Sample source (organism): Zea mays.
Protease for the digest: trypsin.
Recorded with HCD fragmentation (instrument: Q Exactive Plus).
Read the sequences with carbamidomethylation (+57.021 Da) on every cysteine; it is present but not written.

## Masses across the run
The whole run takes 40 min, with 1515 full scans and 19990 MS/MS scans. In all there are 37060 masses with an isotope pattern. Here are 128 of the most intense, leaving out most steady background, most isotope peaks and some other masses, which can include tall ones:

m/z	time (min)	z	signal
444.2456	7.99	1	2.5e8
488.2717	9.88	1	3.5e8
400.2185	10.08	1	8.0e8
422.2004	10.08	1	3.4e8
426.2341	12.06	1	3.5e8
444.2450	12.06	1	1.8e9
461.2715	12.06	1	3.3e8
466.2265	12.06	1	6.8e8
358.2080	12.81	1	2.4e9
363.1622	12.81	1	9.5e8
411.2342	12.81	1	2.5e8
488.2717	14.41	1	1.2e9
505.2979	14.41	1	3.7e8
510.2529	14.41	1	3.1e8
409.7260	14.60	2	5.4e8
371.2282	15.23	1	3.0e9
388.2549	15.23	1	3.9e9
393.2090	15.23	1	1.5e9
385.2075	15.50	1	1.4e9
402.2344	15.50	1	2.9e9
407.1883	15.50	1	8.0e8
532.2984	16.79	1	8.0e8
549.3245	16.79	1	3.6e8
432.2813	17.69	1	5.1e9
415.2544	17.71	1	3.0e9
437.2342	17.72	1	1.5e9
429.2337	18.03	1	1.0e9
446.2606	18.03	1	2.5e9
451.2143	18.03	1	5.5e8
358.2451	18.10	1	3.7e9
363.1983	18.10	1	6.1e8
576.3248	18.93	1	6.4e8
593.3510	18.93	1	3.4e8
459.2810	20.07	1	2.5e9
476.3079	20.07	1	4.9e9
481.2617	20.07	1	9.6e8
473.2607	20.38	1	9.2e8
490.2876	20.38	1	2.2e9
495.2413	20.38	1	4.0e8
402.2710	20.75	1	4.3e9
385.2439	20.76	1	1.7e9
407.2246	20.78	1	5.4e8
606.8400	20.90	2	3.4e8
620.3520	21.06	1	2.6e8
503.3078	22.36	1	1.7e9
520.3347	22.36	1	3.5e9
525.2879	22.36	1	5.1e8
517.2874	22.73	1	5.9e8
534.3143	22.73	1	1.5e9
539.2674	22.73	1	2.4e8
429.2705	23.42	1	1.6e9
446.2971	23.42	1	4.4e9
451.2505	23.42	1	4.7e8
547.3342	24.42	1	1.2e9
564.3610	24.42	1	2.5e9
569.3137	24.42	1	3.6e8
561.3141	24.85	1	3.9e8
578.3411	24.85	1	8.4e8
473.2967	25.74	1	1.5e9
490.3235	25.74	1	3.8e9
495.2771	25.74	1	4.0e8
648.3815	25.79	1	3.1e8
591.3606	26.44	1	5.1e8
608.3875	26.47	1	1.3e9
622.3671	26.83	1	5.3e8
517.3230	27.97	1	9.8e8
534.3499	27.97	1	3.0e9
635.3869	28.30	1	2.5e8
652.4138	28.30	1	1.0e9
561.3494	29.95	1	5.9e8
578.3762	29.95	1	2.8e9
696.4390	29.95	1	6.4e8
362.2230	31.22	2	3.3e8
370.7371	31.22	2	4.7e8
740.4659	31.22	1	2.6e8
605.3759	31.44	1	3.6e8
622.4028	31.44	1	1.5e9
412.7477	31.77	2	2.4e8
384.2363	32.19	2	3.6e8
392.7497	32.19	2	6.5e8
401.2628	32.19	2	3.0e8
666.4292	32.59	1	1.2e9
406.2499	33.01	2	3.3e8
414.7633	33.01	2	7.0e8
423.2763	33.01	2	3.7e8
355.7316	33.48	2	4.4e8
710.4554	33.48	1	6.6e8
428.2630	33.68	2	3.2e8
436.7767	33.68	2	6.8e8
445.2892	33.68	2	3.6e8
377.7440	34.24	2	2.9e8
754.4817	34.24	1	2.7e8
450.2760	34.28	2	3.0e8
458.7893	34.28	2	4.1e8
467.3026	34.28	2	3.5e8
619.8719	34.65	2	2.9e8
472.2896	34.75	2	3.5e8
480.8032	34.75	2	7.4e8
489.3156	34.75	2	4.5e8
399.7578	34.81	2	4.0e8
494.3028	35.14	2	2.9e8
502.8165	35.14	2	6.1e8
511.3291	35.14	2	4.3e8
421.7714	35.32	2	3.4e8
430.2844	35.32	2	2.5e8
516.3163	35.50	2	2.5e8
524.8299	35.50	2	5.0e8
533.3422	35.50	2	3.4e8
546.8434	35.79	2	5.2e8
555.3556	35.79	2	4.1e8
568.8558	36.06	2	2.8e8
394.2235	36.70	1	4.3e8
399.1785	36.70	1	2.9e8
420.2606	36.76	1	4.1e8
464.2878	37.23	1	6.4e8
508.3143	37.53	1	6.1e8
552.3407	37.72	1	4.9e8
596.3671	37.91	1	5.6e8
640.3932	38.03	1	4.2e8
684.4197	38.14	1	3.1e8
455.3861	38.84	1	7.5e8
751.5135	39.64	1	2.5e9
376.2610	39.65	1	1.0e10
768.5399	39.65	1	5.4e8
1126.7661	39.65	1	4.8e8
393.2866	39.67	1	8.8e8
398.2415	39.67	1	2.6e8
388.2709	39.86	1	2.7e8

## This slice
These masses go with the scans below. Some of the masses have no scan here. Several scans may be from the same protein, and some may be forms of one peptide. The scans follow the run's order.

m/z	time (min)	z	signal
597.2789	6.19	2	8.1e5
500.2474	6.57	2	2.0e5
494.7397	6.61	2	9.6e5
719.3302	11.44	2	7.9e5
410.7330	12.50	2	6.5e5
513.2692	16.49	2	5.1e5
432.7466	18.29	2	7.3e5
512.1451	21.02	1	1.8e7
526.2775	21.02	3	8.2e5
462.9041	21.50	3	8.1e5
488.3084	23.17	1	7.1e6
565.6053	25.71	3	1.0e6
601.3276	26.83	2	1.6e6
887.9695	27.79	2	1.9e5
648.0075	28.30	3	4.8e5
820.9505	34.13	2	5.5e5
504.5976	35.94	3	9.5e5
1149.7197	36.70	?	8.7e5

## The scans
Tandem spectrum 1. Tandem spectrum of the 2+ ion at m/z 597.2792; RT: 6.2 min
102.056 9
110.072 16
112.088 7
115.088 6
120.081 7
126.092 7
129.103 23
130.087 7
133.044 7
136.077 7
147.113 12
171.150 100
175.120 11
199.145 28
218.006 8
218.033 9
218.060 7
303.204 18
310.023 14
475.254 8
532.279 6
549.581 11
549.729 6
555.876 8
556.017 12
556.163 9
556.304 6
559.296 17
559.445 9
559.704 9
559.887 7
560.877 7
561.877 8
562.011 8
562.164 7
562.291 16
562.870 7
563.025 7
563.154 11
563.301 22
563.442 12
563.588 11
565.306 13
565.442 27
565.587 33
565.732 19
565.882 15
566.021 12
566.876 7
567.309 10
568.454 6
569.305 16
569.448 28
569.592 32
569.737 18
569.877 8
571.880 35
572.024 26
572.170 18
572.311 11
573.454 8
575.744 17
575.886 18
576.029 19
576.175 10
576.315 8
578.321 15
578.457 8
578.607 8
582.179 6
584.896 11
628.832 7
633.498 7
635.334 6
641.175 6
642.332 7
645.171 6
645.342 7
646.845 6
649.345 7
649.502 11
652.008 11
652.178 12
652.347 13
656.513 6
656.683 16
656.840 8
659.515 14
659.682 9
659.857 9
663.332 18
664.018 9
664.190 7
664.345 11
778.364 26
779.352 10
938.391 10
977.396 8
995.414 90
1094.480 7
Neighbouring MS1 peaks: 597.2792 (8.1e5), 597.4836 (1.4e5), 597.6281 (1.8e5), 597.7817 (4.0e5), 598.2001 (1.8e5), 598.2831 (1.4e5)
Best match: VVGCDTSGDGVK (confident)
Source protein: Dihydrolipoyl dehydrogenase (LOC103650140, A0A1D6MSE3)
Fragment matches: 147.113 -> y1, 303.204 -> y3, 475.254 -> y5, 562.291 -> y6, 663.332 -> y7, 778.364 -> y8, 938.391 -> y9, 995.414 -> y10, 1094.480 -> y11, 199.145 -> b2, 129.103 -> y1-H2O, 130.087 -> y1-NH3, 977.396 -> y10-H2O, 171.150 -> a2, 133.044 -> immonium C(cam), 664.345 -> y7 M+1

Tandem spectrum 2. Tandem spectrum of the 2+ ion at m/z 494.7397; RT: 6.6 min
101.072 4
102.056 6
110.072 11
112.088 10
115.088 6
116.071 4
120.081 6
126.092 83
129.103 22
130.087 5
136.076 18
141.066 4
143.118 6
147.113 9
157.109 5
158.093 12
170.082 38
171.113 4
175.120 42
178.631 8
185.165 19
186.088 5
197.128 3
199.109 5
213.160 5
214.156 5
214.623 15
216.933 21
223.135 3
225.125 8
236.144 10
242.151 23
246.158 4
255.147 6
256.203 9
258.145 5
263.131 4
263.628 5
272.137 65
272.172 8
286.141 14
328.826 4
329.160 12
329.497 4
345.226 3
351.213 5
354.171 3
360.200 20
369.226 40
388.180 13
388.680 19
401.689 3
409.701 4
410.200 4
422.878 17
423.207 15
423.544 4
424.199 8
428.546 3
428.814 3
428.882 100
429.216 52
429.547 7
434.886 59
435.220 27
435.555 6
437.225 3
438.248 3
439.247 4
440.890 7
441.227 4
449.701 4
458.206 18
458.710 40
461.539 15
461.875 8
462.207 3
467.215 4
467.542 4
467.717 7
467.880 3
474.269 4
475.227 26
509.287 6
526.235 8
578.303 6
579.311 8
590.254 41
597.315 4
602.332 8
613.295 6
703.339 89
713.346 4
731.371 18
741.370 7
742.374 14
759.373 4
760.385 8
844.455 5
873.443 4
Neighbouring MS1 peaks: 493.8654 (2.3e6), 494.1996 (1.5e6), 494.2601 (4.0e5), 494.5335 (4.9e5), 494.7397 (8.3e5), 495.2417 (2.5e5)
Best match: AK(mal)LDDNAR (fairly confident)
Source protein: Isocitrate dehydrogenase [NADP] (B4FN97)
Fragment matches: 175.120 -> y1, 246.158 -> y2, 360.200 -> y3, 475.227 -> y4, 590.254 -> y5, 703.339 -> y6, 286.141 -> b2, 157.109 -> y1-H2O, 158.093 -> y1-NH3, 258.145 -> a2, 112.088 -> immonium R-NH3

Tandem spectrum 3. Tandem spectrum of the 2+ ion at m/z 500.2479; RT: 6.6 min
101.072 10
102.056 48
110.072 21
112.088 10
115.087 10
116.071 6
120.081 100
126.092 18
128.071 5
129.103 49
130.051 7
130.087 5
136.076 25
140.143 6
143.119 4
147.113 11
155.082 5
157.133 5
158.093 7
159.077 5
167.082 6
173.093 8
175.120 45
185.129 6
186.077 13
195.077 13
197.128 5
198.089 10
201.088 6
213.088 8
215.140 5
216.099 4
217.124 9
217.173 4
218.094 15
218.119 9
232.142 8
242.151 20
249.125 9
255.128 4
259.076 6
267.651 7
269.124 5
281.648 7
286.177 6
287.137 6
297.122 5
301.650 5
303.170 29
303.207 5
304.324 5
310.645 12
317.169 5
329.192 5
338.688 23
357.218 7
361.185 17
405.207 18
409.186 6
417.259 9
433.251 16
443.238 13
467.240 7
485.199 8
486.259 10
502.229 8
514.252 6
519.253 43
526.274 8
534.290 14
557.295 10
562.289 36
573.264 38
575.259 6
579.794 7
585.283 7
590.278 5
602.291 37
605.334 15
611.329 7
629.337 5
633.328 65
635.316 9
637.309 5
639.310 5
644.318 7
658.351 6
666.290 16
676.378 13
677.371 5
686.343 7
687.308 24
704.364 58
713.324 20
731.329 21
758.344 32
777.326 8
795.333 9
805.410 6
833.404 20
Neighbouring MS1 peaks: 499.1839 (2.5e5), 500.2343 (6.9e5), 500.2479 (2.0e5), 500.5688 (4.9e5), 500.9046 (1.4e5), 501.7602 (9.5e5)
Best match: GAIANPDEGR (confident)
Source protein: Glucose-6-phosphate isomerase (LOC100382805, C0PAU7)
Fragment matches: 175.120 -> y1, 232.142 -> y2, 361.185 -> y3, 573.264 -> y5, 287.137 -> y5++, 687.308 -> y6, 758.344 -> y7, 242.151 -> b3, 639.310 -> b7, 158.093 -> y1-NH3, 101.072 -> a2, 102.056 -> immonium E, 112.088 -> immonium R-NH3

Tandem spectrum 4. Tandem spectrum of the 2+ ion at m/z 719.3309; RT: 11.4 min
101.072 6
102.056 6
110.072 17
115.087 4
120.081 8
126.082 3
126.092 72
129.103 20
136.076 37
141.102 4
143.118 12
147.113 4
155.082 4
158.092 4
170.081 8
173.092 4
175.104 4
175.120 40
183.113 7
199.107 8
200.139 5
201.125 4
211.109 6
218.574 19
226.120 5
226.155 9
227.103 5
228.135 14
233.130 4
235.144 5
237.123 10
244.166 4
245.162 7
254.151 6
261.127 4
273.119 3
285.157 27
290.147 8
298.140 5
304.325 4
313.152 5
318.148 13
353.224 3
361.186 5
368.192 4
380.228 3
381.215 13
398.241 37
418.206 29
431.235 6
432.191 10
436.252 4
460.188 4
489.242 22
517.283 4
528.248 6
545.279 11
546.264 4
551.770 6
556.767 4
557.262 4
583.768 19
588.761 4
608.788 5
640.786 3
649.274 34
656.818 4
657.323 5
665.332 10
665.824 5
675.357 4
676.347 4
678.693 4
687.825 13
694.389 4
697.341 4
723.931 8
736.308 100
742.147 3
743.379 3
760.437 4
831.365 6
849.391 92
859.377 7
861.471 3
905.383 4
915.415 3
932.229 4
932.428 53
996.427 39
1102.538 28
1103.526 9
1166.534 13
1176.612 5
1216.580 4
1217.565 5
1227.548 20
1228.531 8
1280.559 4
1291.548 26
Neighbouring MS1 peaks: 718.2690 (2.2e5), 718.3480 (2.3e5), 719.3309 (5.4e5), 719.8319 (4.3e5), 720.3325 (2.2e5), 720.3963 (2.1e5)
Best match: INK(mal)M(ox)LSCAGADR (confident)
Source protein: Uncharacterized protein (ZEAMMB73_Zm00001d013777, A0A1D6GM13)
Fragment matches: 175.120 -> y1, 290.147 -> y2, 361.186 -> y3, 418.206 -> y4, 489.242 -> y5, 649.274 -> y6, 736.308 -> y7, 849.391 -> y8, 996.427 -> y9, 228.135 -> b2, 158.092 -> y1-NH3, 273.119 -> y2-NH3, 932.428 -> y9-CH4SO, 211.109 -> b2-NH3, 200.139 -> a2, 432.191 -> int. LSCA

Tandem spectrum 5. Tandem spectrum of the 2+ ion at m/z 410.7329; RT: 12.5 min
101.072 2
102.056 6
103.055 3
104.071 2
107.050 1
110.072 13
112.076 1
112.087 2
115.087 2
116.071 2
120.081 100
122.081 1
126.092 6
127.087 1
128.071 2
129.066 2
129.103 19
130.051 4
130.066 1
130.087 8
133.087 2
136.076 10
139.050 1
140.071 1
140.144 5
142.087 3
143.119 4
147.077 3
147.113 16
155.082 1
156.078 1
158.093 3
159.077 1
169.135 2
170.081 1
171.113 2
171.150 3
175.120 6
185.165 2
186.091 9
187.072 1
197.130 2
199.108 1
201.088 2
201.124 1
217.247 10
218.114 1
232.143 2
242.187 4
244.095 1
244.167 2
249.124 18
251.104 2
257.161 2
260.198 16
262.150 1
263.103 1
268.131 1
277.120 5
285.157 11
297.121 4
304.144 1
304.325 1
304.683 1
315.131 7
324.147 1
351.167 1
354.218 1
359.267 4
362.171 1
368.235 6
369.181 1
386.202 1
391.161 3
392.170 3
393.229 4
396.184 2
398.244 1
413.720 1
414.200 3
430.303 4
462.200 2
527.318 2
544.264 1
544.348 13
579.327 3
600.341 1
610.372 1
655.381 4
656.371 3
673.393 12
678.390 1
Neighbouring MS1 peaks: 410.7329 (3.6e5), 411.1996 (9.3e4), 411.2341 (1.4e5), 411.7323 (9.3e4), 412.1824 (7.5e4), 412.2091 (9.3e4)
Best match: FENAVLK (confident)
Source protein: Leucine aminopeptidase 2, chloroplastic (Zm00014a_008307, A0A3L6EMR0)
Fragment matches: 147.113 -> y1, 260.198 -> y2, 359.267 -> y3, 430.303 -> y4, 544.348 -> y5, 673.393 -> y6, 277.120 -> b2, 391.161 -> b3, 462.200 -> b4, 129.103 -> y1-H2O, 130.087 -> y1-NH3, 242.187 -> y2-H2O, 527.318 -> y5-NH3, 655.381 -> y6-H2O, 249.124 -> a2, 143.119 -> int. AV-CO, 158.093 -> int. NA-CO, 171.113 -> int. AV, 186.091 -> int. NA, 244.095 -> int. EN, 285.157 -> int. NAV, 297.121 -> int. ENA-H2O, 315.131 -> int. ENA, 398.244 -> int. NAVL, 414.200 -> int. ENAV, 102.056 -> immonium E, 120.081 -> immonium F

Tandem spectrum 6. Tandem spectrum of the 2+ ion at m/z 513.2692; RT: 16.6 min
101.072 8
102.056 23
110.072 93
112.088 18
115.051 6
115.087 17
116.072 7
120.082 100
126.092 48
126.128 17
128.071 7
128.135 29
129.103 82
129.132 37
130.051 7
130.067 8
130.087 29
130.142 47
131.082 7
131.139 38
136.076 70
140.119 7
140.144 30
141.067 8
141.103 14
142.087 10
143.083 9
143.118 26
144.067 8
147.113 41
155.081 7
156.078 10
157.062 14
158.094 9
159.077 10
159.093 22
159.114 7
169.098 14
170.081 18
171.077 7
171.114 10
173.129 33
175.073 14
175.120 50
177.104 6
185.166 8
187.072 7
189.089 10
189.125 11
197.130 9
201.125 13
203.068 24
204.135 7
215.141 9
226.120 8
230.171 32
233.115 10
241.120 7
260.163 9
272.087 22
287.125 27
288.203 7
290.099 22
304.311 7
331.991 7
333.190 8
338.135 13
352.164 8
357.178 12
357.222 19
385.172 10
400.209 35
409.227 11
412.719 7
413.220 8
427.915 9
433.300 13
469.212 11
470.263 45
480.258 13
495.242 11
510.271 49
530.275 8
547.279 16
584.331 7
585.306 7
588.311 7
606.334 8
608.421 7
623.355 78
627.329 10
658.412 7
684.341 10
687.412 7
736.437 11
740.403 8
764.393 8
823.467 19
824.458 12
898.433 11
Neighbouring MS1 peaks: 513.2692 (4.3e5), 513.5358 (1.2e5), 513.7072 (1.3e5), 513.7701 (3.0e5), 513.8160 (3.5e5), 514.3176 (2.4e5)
Best match: SDSIITAYR (confident)
Source protein: Pyruvate dehydrogenase E1 component subunit alpha (Os02g0739600_0, A0A8J8XY25)
Fragment matches: 175.120 -> y1, 409.227 -> y3, 510.271 -> y4, 623.355 -> y5, 736.437 -> y6, 823.467 -> y7, 203.068 -> b2, 290.099 -> b3, 158.094 -> y1-NH3, 606.334 -> y5-NH3, 272.087 -> b3-H2O, 385.172 -> b4-H2O, 175.073 -> a2, 112.088 -> immonium R-NH3, 136.076 -> immonium Y, 824.458 -> y7 M+1

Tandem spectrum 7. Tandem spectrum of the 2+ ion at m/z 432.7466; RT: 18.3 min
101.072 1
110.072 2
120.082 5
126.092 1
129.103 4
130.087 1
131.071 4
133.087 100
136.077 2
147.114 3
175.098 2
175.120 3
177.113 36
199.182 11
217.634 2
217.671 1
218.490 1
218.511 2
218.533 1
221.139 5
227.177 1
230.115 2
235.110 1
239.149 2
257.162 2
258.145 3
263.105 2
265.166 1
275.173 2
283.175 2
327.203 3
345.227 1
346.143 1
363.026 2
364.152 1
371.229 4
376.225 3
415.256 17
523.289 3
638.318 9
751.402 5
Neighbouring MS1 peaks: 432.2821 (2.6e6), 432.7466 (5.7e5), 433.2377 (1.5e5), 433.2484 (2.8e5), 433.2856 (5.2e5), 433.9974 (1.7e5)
Best match: LLDFTQK (confident)
Source protein: Isocitrate dehydrogenase [NADP] (B4FN97)
Fragment matches: 147.114 -> y1, 275.173 -> y2, 376.225 -> y3, 523.289 -> y4, 638.318 -> y5, 751.402 -> y6, 227.177 -> b2, 129.103 -> y1-H2O, 130.087 -> y1-NH3, 257.162 -> y2-H2O, 258.145 -> y2-NH3, 199.182 -> a2, 101.072 -> immonium Q, 120.082 -> immonium F

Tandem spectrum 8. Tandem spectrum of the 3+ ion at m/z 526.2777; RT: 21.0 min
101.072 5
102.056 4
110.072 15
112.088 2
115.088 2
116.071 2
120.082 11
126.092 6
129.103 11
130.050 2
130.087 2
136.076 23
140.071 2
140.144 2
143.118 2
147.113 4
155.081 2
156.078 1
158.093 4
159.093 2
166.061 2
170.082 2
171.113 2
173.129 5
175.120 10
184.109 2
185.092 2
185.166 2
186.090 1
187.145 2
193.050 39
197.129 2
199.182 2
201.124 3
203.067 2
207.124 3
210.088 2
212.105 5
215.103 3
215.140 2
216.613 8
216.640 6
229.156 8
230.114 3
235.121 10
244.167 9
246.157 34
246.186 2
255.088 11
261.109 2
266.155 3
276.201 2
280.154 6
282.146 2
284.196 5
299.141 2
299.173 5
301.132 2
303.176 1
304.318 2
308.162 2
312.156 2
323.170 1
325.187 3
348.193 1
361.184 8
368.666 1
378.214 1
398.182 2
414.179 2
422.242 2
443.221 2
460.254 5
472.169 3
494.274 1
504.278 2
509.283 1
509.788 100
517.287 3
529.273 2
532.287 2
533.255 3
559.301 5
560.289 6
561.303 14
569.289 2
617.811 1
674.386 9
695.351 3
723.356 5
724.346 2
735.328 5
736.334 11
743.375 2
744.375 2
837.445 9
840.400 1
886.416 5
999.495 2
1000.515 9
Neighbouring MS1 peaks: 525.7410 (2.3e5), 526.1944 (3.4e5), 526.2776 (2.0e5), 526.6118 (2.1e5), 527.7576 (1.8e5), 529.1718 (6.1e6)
Best match: QTIPHYYLTVDAR (confident)
Source protein: Acetyltransferase component of pyruvate dehydrogenase complex (ZEAMMB73_Zm00001d016365, A0A1D6H6Z1)
Fragment matches: 175.120 -> y1, 246.157 -> y2, 361.184 -> y3, 460.254 -> y4, 561.303 -> y5, 674.386 -> y6, 837.445 -> y7, 1000.515 -> y8, 569.289 -> y9++, 617.811 -> y10++, 230.114 -> b2, 158.093 -> y1-NH3, 443.221 -> y4-NH3, 212.105 -> b2-H2O, 325.187 -> b3-H2O, 422.242 -> b4-H2O, 560.289 -> b5-NH3, 280.154 -> b5-H2O++, 723.356 -> b6-NH3, 886.416 -> b7-NH3, 999.495 -> b8-NH3, 101.072 -> a1, 398.182 -> int. PHY, 110.072 -> immonium H, 112.088 -> immonium R-NH3, 136.076 -> immonium Y

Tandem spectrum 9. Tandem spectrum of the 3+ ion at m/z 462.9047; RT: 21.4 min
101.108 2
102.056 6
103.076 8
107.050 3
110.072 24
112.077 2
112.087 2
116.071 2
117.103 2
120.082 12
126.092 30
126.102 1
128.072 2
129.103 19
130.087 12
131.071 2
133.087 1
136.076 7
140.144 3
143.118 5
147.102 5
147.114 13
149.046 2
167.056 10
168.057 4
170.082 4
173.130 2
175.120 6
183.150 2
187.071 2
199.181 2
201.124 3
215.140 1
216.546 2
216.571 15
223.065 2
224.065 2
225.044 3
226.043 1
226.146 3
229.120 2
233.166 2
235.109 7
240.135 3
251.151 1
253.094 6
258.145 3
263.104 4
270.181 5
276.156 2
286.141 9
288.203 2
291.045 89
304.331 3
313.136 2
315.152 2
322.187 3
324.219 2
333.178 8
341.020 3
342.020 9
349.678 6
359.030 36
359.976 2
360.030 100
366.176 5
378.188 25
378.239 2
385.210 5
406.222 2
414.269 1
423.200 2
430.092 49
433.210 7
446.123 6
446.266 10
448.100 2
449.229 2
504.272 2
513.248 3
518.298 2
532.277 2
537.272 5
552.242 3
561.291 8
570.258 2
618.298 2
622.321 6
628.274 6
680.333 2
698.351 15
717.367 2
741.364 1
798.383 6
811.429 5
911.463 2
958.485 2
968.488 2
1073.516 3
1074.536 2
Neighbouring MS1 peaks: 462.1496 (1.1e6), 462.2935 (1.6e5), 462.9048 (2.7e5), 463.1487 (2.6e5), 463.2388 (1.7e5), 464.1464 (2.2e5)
Best match: VK(mal)DFIHDIGEK (confident)
Source protein: Late embryogenesis abundant protein Lea14-A (LEA14-A_1, A0A8J8Y9N9)
Fragment matches: 147.114 -> y1, 276.156 -> y2, 333.178 -> y3, 446.266 -> y4, 561.291 -> y5, 698.351 -> y6, 349.678 -> y6++, 811.429 -> y7, 406.222 -> y7++, 958.485 -> y8, 1073.516 -> y9, 537.272 -> y9++, 129.103 -> y1-H2O, 130.087 -> y1-NH3, 258.145 -> y2-H2O, 680.333 -> y6-H2O, 101.108 -> immonium K, 102.056 -> immonium E, 110.072 -> immonium H, 120.082 -> immonium F, 1074.536 -> y9 M+1

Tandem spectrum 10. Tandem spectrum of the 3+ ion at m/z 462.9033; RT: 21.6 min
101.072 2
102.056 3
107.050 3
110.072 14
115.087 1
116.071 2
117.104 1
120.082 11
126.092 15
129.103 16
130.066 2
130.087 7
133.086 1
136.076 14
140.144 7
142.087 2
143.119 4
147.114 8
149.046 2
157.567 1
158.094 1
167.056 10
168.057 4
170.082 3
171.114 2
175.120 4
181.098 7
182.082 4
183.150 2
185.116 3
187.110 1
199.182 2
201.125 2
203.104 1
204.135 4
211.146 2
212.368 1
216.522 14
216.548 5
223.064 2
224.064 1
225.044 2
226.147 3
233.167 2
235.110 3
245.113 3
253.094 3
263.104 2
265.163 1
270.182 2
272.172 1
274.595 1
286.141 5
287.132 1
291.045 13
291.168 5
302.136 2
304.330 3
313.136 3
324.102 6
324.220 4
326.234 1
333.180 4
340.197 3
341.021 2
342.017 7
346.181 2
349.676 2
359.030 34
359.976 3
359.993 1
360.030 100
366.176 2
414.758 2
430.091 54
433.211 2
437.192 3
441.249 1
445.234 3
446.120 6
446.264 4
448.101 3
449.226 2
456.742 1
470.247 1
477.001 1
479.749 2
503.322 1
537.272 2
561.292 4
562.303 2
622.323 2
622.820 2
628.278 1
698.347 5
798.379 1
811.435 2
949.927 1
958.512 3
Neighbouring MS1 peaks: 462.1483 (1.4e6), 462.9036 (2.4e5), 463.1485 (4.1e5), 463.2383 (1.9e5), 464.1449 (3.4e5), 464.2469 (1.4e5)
Same precursor as scan 9 and at about the same time. Recurring here: that scan's y1, y3, y4, y5, y6, y6++, y7 and y9++.
Best match: VK(mal)DFIHDIGEK (fairly confident)
Source protein: Late embryogenesis abundant protein Lea14-A (LEA14-A_1, A0A8J8Y9N9)
Fragment matches: 147.114 -> y1, 333.180 -> y3, 446.264 -> y4, 561.292 -> y5, 698.347 -> y6, 349.676 -> y6++, 811.435 -> y7, 958.512 -> y8, 479.749 -> y8++, 537.272 -> y9++, 129.103 -> y1-H2O, 130.087 -> y1-NH3, 130.066 -> y2-NH3++, 102.056 -> immonium E, 110.072 -> immonium H, 120.082 -> immonium F, 562.303 -> y5 M+1

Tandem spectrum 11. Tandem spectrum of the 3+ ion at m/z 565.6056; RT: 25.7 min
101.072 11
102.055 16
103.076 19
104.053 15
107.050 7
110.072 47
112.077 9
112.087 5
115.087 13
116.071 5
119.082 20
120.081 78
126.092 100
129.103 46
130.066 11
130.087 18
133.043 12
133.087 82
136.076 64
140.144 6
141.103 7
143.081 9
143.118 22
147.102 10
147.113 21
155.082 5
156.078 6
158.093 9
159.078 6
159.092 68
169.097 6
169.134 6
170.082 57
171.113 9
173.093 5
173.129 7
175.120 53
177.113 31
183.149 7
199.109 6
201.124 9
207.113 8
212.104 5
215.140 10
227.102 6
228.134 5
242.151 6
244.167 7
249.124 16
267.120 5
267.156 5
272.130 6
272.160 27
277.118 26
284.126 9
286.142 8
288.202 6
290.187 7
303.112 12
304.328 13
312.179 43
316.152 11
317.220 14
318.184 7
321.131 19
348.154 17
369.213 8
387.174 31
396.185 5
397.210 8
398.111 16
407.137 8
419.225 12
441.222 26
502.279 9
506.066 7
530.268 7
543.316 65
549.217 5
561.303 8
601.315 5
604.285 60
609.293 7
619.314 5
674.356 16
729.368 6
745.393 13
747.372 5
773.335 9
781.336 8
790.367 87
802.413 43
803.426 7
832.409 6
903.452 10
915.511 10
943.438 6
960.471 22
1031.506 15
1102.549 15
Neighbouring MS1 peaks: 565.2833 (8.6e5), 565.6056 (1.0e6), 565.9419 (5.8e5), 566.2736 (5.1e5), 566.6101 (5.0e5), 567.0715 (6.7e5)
Best match: TK(mal)FEAAGIWYEHR selected as M+1 (fairly confident)
Source protein: Isocitrate dehydrogenase [NADP] (B4FN97)
Fragment matches: 175.120 -> y1, 312.179 -> y2, 441.222 -> y3, 604.285 -> y4, 790.367 -> y5, 903.452 -> y6, 960.471 -> y7, 1031.506 -> y8, 1102.549 -> y9, 316.152 -> b2, 396.185 -> b7++, 158.093 -> y1-NH3, 943.438 -> y7-NH3, 387.174 -> b7-H2O++, 242.151 -> int. AGI, 272.130 -> int. EAA, 348.154 -> int. FEA, 102.055 -> immonium E, 110.072 -> immonium H, 112.087 -> immonium R-NH3, 120.081 -> immonium F, 136.076 -> immonium Y, 159.092 -> immonium W

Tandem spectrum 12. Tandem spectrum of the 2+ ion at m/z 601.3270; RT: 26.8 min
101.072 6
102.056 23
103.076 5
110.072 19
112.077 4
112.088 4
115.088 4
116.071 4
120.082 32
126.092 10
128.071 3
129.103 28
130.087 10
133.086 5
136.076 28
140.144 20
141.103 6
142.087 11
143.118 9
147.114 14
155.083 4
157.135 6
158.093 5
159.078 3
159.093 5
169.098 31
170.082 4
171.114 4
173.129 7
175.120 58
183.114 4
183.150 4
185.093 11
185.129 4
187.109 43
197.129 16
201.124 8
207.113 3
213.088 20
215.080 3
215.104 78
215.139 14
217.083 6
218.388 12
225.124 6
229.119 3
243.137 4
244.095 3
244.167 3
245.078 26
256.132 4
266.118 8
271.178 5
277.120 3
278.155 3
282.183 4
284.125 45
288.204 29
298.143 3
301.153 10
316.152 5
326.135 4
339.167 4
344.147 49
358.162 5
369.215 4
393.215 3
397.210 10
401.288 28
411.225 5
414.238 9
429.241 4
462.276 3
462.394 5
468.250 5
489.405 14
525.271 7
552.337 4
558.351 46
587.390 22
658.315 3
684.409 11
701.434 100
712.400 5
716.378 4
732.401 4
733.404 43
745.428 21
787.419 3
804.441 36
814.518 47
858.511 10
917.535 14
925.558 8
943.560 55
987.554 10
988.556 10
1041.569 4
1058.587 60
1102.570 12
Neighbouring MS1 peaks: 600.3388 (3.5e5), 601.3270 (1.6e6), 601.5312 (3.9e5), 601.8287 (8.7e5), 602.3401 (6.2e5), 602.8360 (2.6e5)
Best match: DPALAPNSFLR selected as M+1 (confident)
Source protein: Glucose-6-phosphate isomerase (LOC100382805, C0PAU7)
Fragment matches: 175.120 -> y1, 288.204 -> y2, 733.404 -> y6, 804.441 -> y7, 917.535 -> y8, 988.556 -> y9, 213.088 -> b2, 284.125 -> b3, 397.210 -> b4, 468.250 -> b5, 158.093 -> y1-NH3, 271.178 -> y2-NH3, 716.378 -> y6-NH3, 787.419 -> y7-NH3, 266.118 -> b3-H2O, 185.093 -> a2, 256.132 -> a3, 369.215 -> a4, 282.183 -> int. PAL, 112.088 -> immonium R-NH3, 120.082 -> immonium F

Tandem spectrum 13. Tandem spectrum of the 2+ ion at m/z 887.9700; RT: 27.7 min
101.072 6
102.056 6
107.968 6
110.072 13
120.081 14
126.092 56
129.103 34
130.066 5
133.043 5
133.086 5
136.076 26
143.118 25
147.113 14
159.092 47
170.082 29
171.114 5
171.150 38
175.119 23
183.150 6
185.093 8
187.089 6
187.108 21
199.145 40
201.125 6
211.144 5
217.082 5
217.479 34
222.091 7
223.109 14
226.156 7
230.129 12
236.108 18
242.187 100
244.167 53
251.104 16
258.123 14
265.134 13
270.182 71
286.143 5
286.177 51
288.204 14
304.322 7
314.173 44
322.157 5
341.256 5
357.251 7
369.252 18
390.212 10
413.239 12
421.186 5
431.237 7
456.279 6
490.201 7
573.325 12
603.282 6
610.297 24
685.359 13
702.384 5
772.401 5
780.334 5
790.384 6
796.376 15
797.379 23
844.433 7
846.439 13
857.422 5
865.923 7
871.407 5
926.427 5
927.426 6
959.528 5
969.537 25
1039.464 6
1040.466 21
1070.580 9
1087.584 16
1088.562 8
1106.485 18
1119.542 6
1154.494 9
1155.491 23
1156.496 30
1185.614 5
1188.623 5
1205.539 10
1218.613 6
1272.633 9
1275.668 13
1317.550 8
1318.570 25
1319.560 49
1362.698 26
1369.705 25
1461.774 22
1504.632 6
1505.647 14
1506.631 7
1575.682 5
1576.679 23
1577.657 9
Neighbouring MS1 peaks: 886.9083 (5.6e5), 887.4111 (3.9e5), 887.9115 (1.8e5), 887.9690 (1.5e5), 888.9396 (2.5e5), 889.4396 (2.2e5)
Best match: K(mal)VVSSTGALCLSEIPK (confident)
Source protein: Dihydrolipoyl dehydrogenase (LOC103650140, A0A1D6MSE3)
Fragment matches: 147.113 -> y1, 244.167 -> y2, 357.251 -> y3, 573.325 -> y5, 846.439 -> y7, 959.528 -> y8, 1087.584 -> y10, 1188.623 -> y11, 1275.668 -> y12, 1362.698 -> y13, 1461.774 -> y14, 314.173 -> b2, 413.239 -> b3, 129.103 -> y1-H2O, 226.156 -> y2-H2O, 772.401 -> y15-NH3++, 1272.633 -> b12-NH3, 187.108 -> a1, 286.177 -> a2, 490.201 -> int. CLSE, 102.056 -> immonium E, 133.043 -> immonium C(cam)

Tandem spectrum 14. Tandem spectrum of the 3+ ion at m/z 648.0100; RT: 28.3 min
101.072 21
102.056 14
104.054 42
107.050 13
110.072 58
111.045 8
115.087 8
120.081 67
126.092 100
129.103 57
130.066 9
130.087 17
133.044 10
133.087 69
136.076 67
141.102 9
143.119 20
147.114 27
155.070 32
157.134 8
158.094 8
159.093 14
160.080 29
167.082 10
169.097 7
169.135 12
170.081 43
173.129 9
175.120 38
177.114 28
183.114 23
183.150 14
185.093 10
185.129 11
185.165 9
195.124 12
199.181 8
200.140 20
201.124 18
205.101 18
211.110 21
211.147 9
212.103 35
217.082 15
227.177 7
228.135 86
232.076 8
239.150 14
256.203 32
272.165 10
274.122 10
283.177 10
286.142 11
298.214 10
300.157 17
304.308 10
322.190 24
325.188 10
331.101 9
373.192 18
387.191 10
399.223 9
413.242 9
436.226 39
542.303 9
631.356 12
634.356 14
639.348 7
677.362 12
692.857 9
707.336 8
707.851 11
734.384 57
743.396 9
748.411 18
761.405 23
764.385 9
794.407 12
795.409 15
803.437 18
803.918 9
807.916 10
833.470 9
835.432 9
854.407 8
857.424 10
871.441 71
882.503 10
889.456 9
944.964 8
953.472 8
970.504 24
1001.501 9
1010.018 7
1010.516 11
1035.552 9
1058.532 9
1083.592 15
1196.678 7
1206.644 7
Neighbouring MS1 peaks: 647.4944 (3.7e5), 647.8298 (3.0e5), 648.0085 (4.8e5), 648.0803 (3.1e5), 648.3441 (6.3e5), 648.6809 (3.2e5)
Best match: MTK(mal)DLALLVHGSSNITR (confident)
Source protein: Isocitrate dehydrogenase [NADP] (B4FN97)
Fragment matches: 175.120 -> y1, 195.124 -> y3++, 677.362 -> y6, 734.384 -> y7, 871.441 -> y8, 436.226 -> y8++, 970.504 -> y9, 1083.592 -> y10, 542.303 -> y10++, 1196.678 -> y11, 634.356 -> y12++, 748.411 -> y14++, 158.094 -> y1-NH3, 854.407 -> y8-NH3, 953.472 -> y9-NH3, 205.101 -> a2, 298.214 -> int. LAL, 300.157 -> int. DLA, 413.242 -> int. DLAL, 104.054 -> immonium M, 110.072 -> immonium H

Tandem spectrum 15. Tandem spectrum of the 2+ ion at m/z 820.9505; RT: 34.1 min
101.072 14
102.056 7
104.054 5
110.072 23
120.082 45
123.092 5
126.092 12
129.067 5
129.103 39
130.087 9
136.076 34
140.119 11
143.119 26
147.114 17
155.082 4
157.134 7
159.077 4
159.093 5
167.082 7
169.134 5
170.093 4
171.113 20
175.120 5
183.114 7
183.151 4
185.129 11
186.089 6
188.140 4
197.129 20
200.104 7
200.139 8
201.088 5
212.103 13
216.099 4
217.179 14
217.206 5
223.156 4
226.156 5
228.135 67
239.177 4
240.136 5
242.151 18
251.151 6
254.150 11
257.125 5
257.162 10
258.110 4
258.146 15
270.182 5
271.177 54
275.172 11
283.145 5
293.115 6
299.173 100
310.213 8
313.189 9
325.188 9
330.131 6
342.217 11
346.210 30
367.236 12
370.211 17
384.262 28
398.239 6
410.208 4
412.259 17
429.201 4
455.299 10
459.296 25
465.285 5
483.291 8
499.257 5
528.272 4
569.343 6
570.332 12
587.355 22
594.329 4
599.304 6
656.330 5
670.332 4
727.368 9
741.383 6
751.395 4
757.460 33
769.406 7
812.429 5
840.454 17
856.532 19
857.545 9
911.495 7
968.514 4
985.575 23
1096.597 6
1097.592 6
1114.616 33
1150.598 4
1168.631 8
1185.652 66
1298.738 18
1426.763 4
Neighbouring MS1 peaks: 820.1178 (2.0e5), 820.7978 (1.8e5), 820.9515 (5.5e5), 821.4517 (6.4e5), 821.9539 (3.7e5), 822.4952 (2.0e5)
Best match: GLGAIAEEVK(mal)QLAQK (confident)
Source protein: Acetyltransferase component of pyruvate dehydrogenase complex (ZEAMMB73_Zm00001d016365, A0A1D6H6Z1)
Fragment matches: 147.114 -> y1, 275.172 -> y2, 346.210 -> y3, 459.296 -> y4, 587.355 -> y5, 171.113 -> b2, 228.135 -> b3, 299.173 -> b4, 412.259 -> b5, 483.291 -> b6, 741.383 -> b8, 840.454 -> b9, 129.103 -> y1-H2O, 130.087 -> y1-NH3, 257.162 -> y2-H2O, 258.146 -> y2-NH3, 570.332 -> y5-NH3, 465.285 -> b6-H2O, 594.329 -> b7-H2O, 143.119 -> a2, 200.139 -> a3, 271.177 -> a4, 384.262 -> a5, 455.299 -> a6, 812.429 -> parent-NH3++, 242.151 -> int. LGA, 313.189 -> int. QLA, 330.131 -> int. AEE, 429.201 -> int. AEEV, 101.072 -> immonium Q, 102.056 -> immonium E

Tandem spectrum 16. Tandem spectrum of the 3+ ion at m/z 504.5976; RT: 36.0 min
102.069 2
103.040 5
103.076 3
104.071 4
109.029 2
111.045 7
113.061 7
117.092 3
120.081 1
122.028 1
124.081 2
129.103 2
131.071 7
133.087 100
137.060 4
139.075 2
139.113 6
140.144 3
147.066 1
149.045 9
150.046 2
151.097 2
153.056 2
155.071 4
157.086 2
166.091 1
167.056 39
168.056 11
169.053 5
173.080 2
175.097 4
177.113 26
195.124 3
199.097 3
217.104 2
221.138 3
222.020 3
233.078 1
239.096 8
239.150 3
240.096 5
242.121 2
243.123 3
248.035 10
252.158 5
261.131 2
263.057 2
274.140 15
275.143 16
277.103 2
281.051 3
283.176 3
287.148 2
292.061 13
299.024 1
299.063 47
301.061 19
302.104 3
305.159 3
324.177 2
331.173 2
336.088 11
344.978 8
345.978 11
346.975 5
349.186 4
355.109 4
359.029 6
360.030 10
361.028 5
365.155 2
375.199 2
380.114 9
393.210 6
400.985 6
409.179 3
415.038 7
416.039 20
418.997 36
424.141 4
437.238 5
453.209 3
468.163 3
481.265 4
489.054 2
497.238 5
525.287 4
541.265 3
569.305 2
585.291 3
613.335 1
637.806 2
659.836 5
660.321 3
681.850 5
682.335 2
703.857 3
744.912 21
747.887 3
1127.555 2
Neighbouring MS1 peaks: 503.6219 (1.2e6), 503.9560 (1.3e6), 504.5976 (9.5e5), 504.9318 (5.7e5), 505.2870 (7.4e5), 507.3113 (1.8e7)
Best match: no reliable match

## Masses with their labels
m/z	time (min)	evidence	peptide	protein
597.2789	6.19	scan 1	VVGCDTSGDGVK	Dihydrolipoyl dehydrogenase (A0A1D6MSE3)
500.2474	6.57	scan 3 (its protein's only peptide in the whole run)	GAIANPDEGR	Glucose-6-phosphate isomerase (C0PAU7) (rests on one peptide)
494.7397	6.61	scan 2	AK(mal)LDDNAR	Isocitrate dehydrogenase [NADP] (B4FN97)
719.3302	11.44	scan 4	INK(mal)M(ox)LSCAGADR	Uncharacterized protein (A0A1D6GM13)
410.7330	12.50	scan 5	FENAVLK	Leucine aminopeptidase 2, chloroplastic (A0A3L6EMR0)
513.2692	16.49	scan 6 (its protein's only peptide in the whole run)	SDSIITAYR	Pyruvate dehydrogenase E1 component subunit alpha (A0A8J8XY25) (rests on one peptide)
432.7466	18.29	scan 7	LLDFTQK	Isocitrate dehydrogenase [NADP] (B4FN97)
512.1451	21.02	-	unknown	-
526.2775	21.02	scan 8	QTIPHYYLTVDAR	Acetyltransferase component of pyruvate dehydrogenase complex (A0A1D6H6Z1)
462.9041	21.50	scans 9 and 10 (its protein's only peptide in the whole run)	VK(mal)DFIHDIGEK	Late embryogenesis abundant protein Lea14-A (A0A8J8Y9N9) (rests on one peptide)
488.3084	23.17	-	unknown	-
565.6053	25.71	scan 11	TK(mal)FEAAGIWYEHR selected as M+1	Isocitrate dehydrogenase [NADP] (B4FN97)
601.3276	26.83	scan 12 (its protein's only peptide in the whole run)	DPALAPNSFLR selected as M+1	Glucose-6-phosphate isomerase (C0PAU7) (rests on one peptide)
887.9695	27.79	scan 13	K(mal)VVSSTGALCLSEIPK	Dihydrolipoyl dehydrogenase (A0A1D6MSE3)
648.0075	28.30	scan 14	MTK(mal)DLALLVHGSSNITR	Isocitrate dehydrogenase [NADP] (B4FN97)
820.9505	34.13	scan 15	GLGAIAEEVK(mal)QLAQK	Acetyltransferase component of pyruvate dehydrogenase complex (A0A1D6H6Z1)
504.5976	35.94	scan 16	unknown	-
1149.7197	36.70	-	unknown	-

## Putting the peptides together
- Scans 1 and 13: 2 peptides of Dihydrolipoyl dehydrogenase (LOC103650140, A0A1D6MSE3). These scans cover residues 196-211 and 274-285 of its 503 residues.
- Scans 2, 7, 11 and 14: 4 peptides of Isocitrate dehydrogenase [NADP] (B4FN97). These scans cover residues 237-249, 344-358 and 372-388 of its 415 residues.
- Scans 3 and 12: 2 peptides of Glucose-6-phosphate isomerase (LOC100382805, C0PAU7). These scans cover residues 128-137 and 146-156 of its 616 residues.
- Scans 8 and 15: 2 peptides of Acetyltransferase component of pyruvate dehydrogenase complex (ZEAMMB73_Zm00001d016365, A0A1D6H6Z1). These scans cover residues 408-420 and 502-516 of its 617 residues.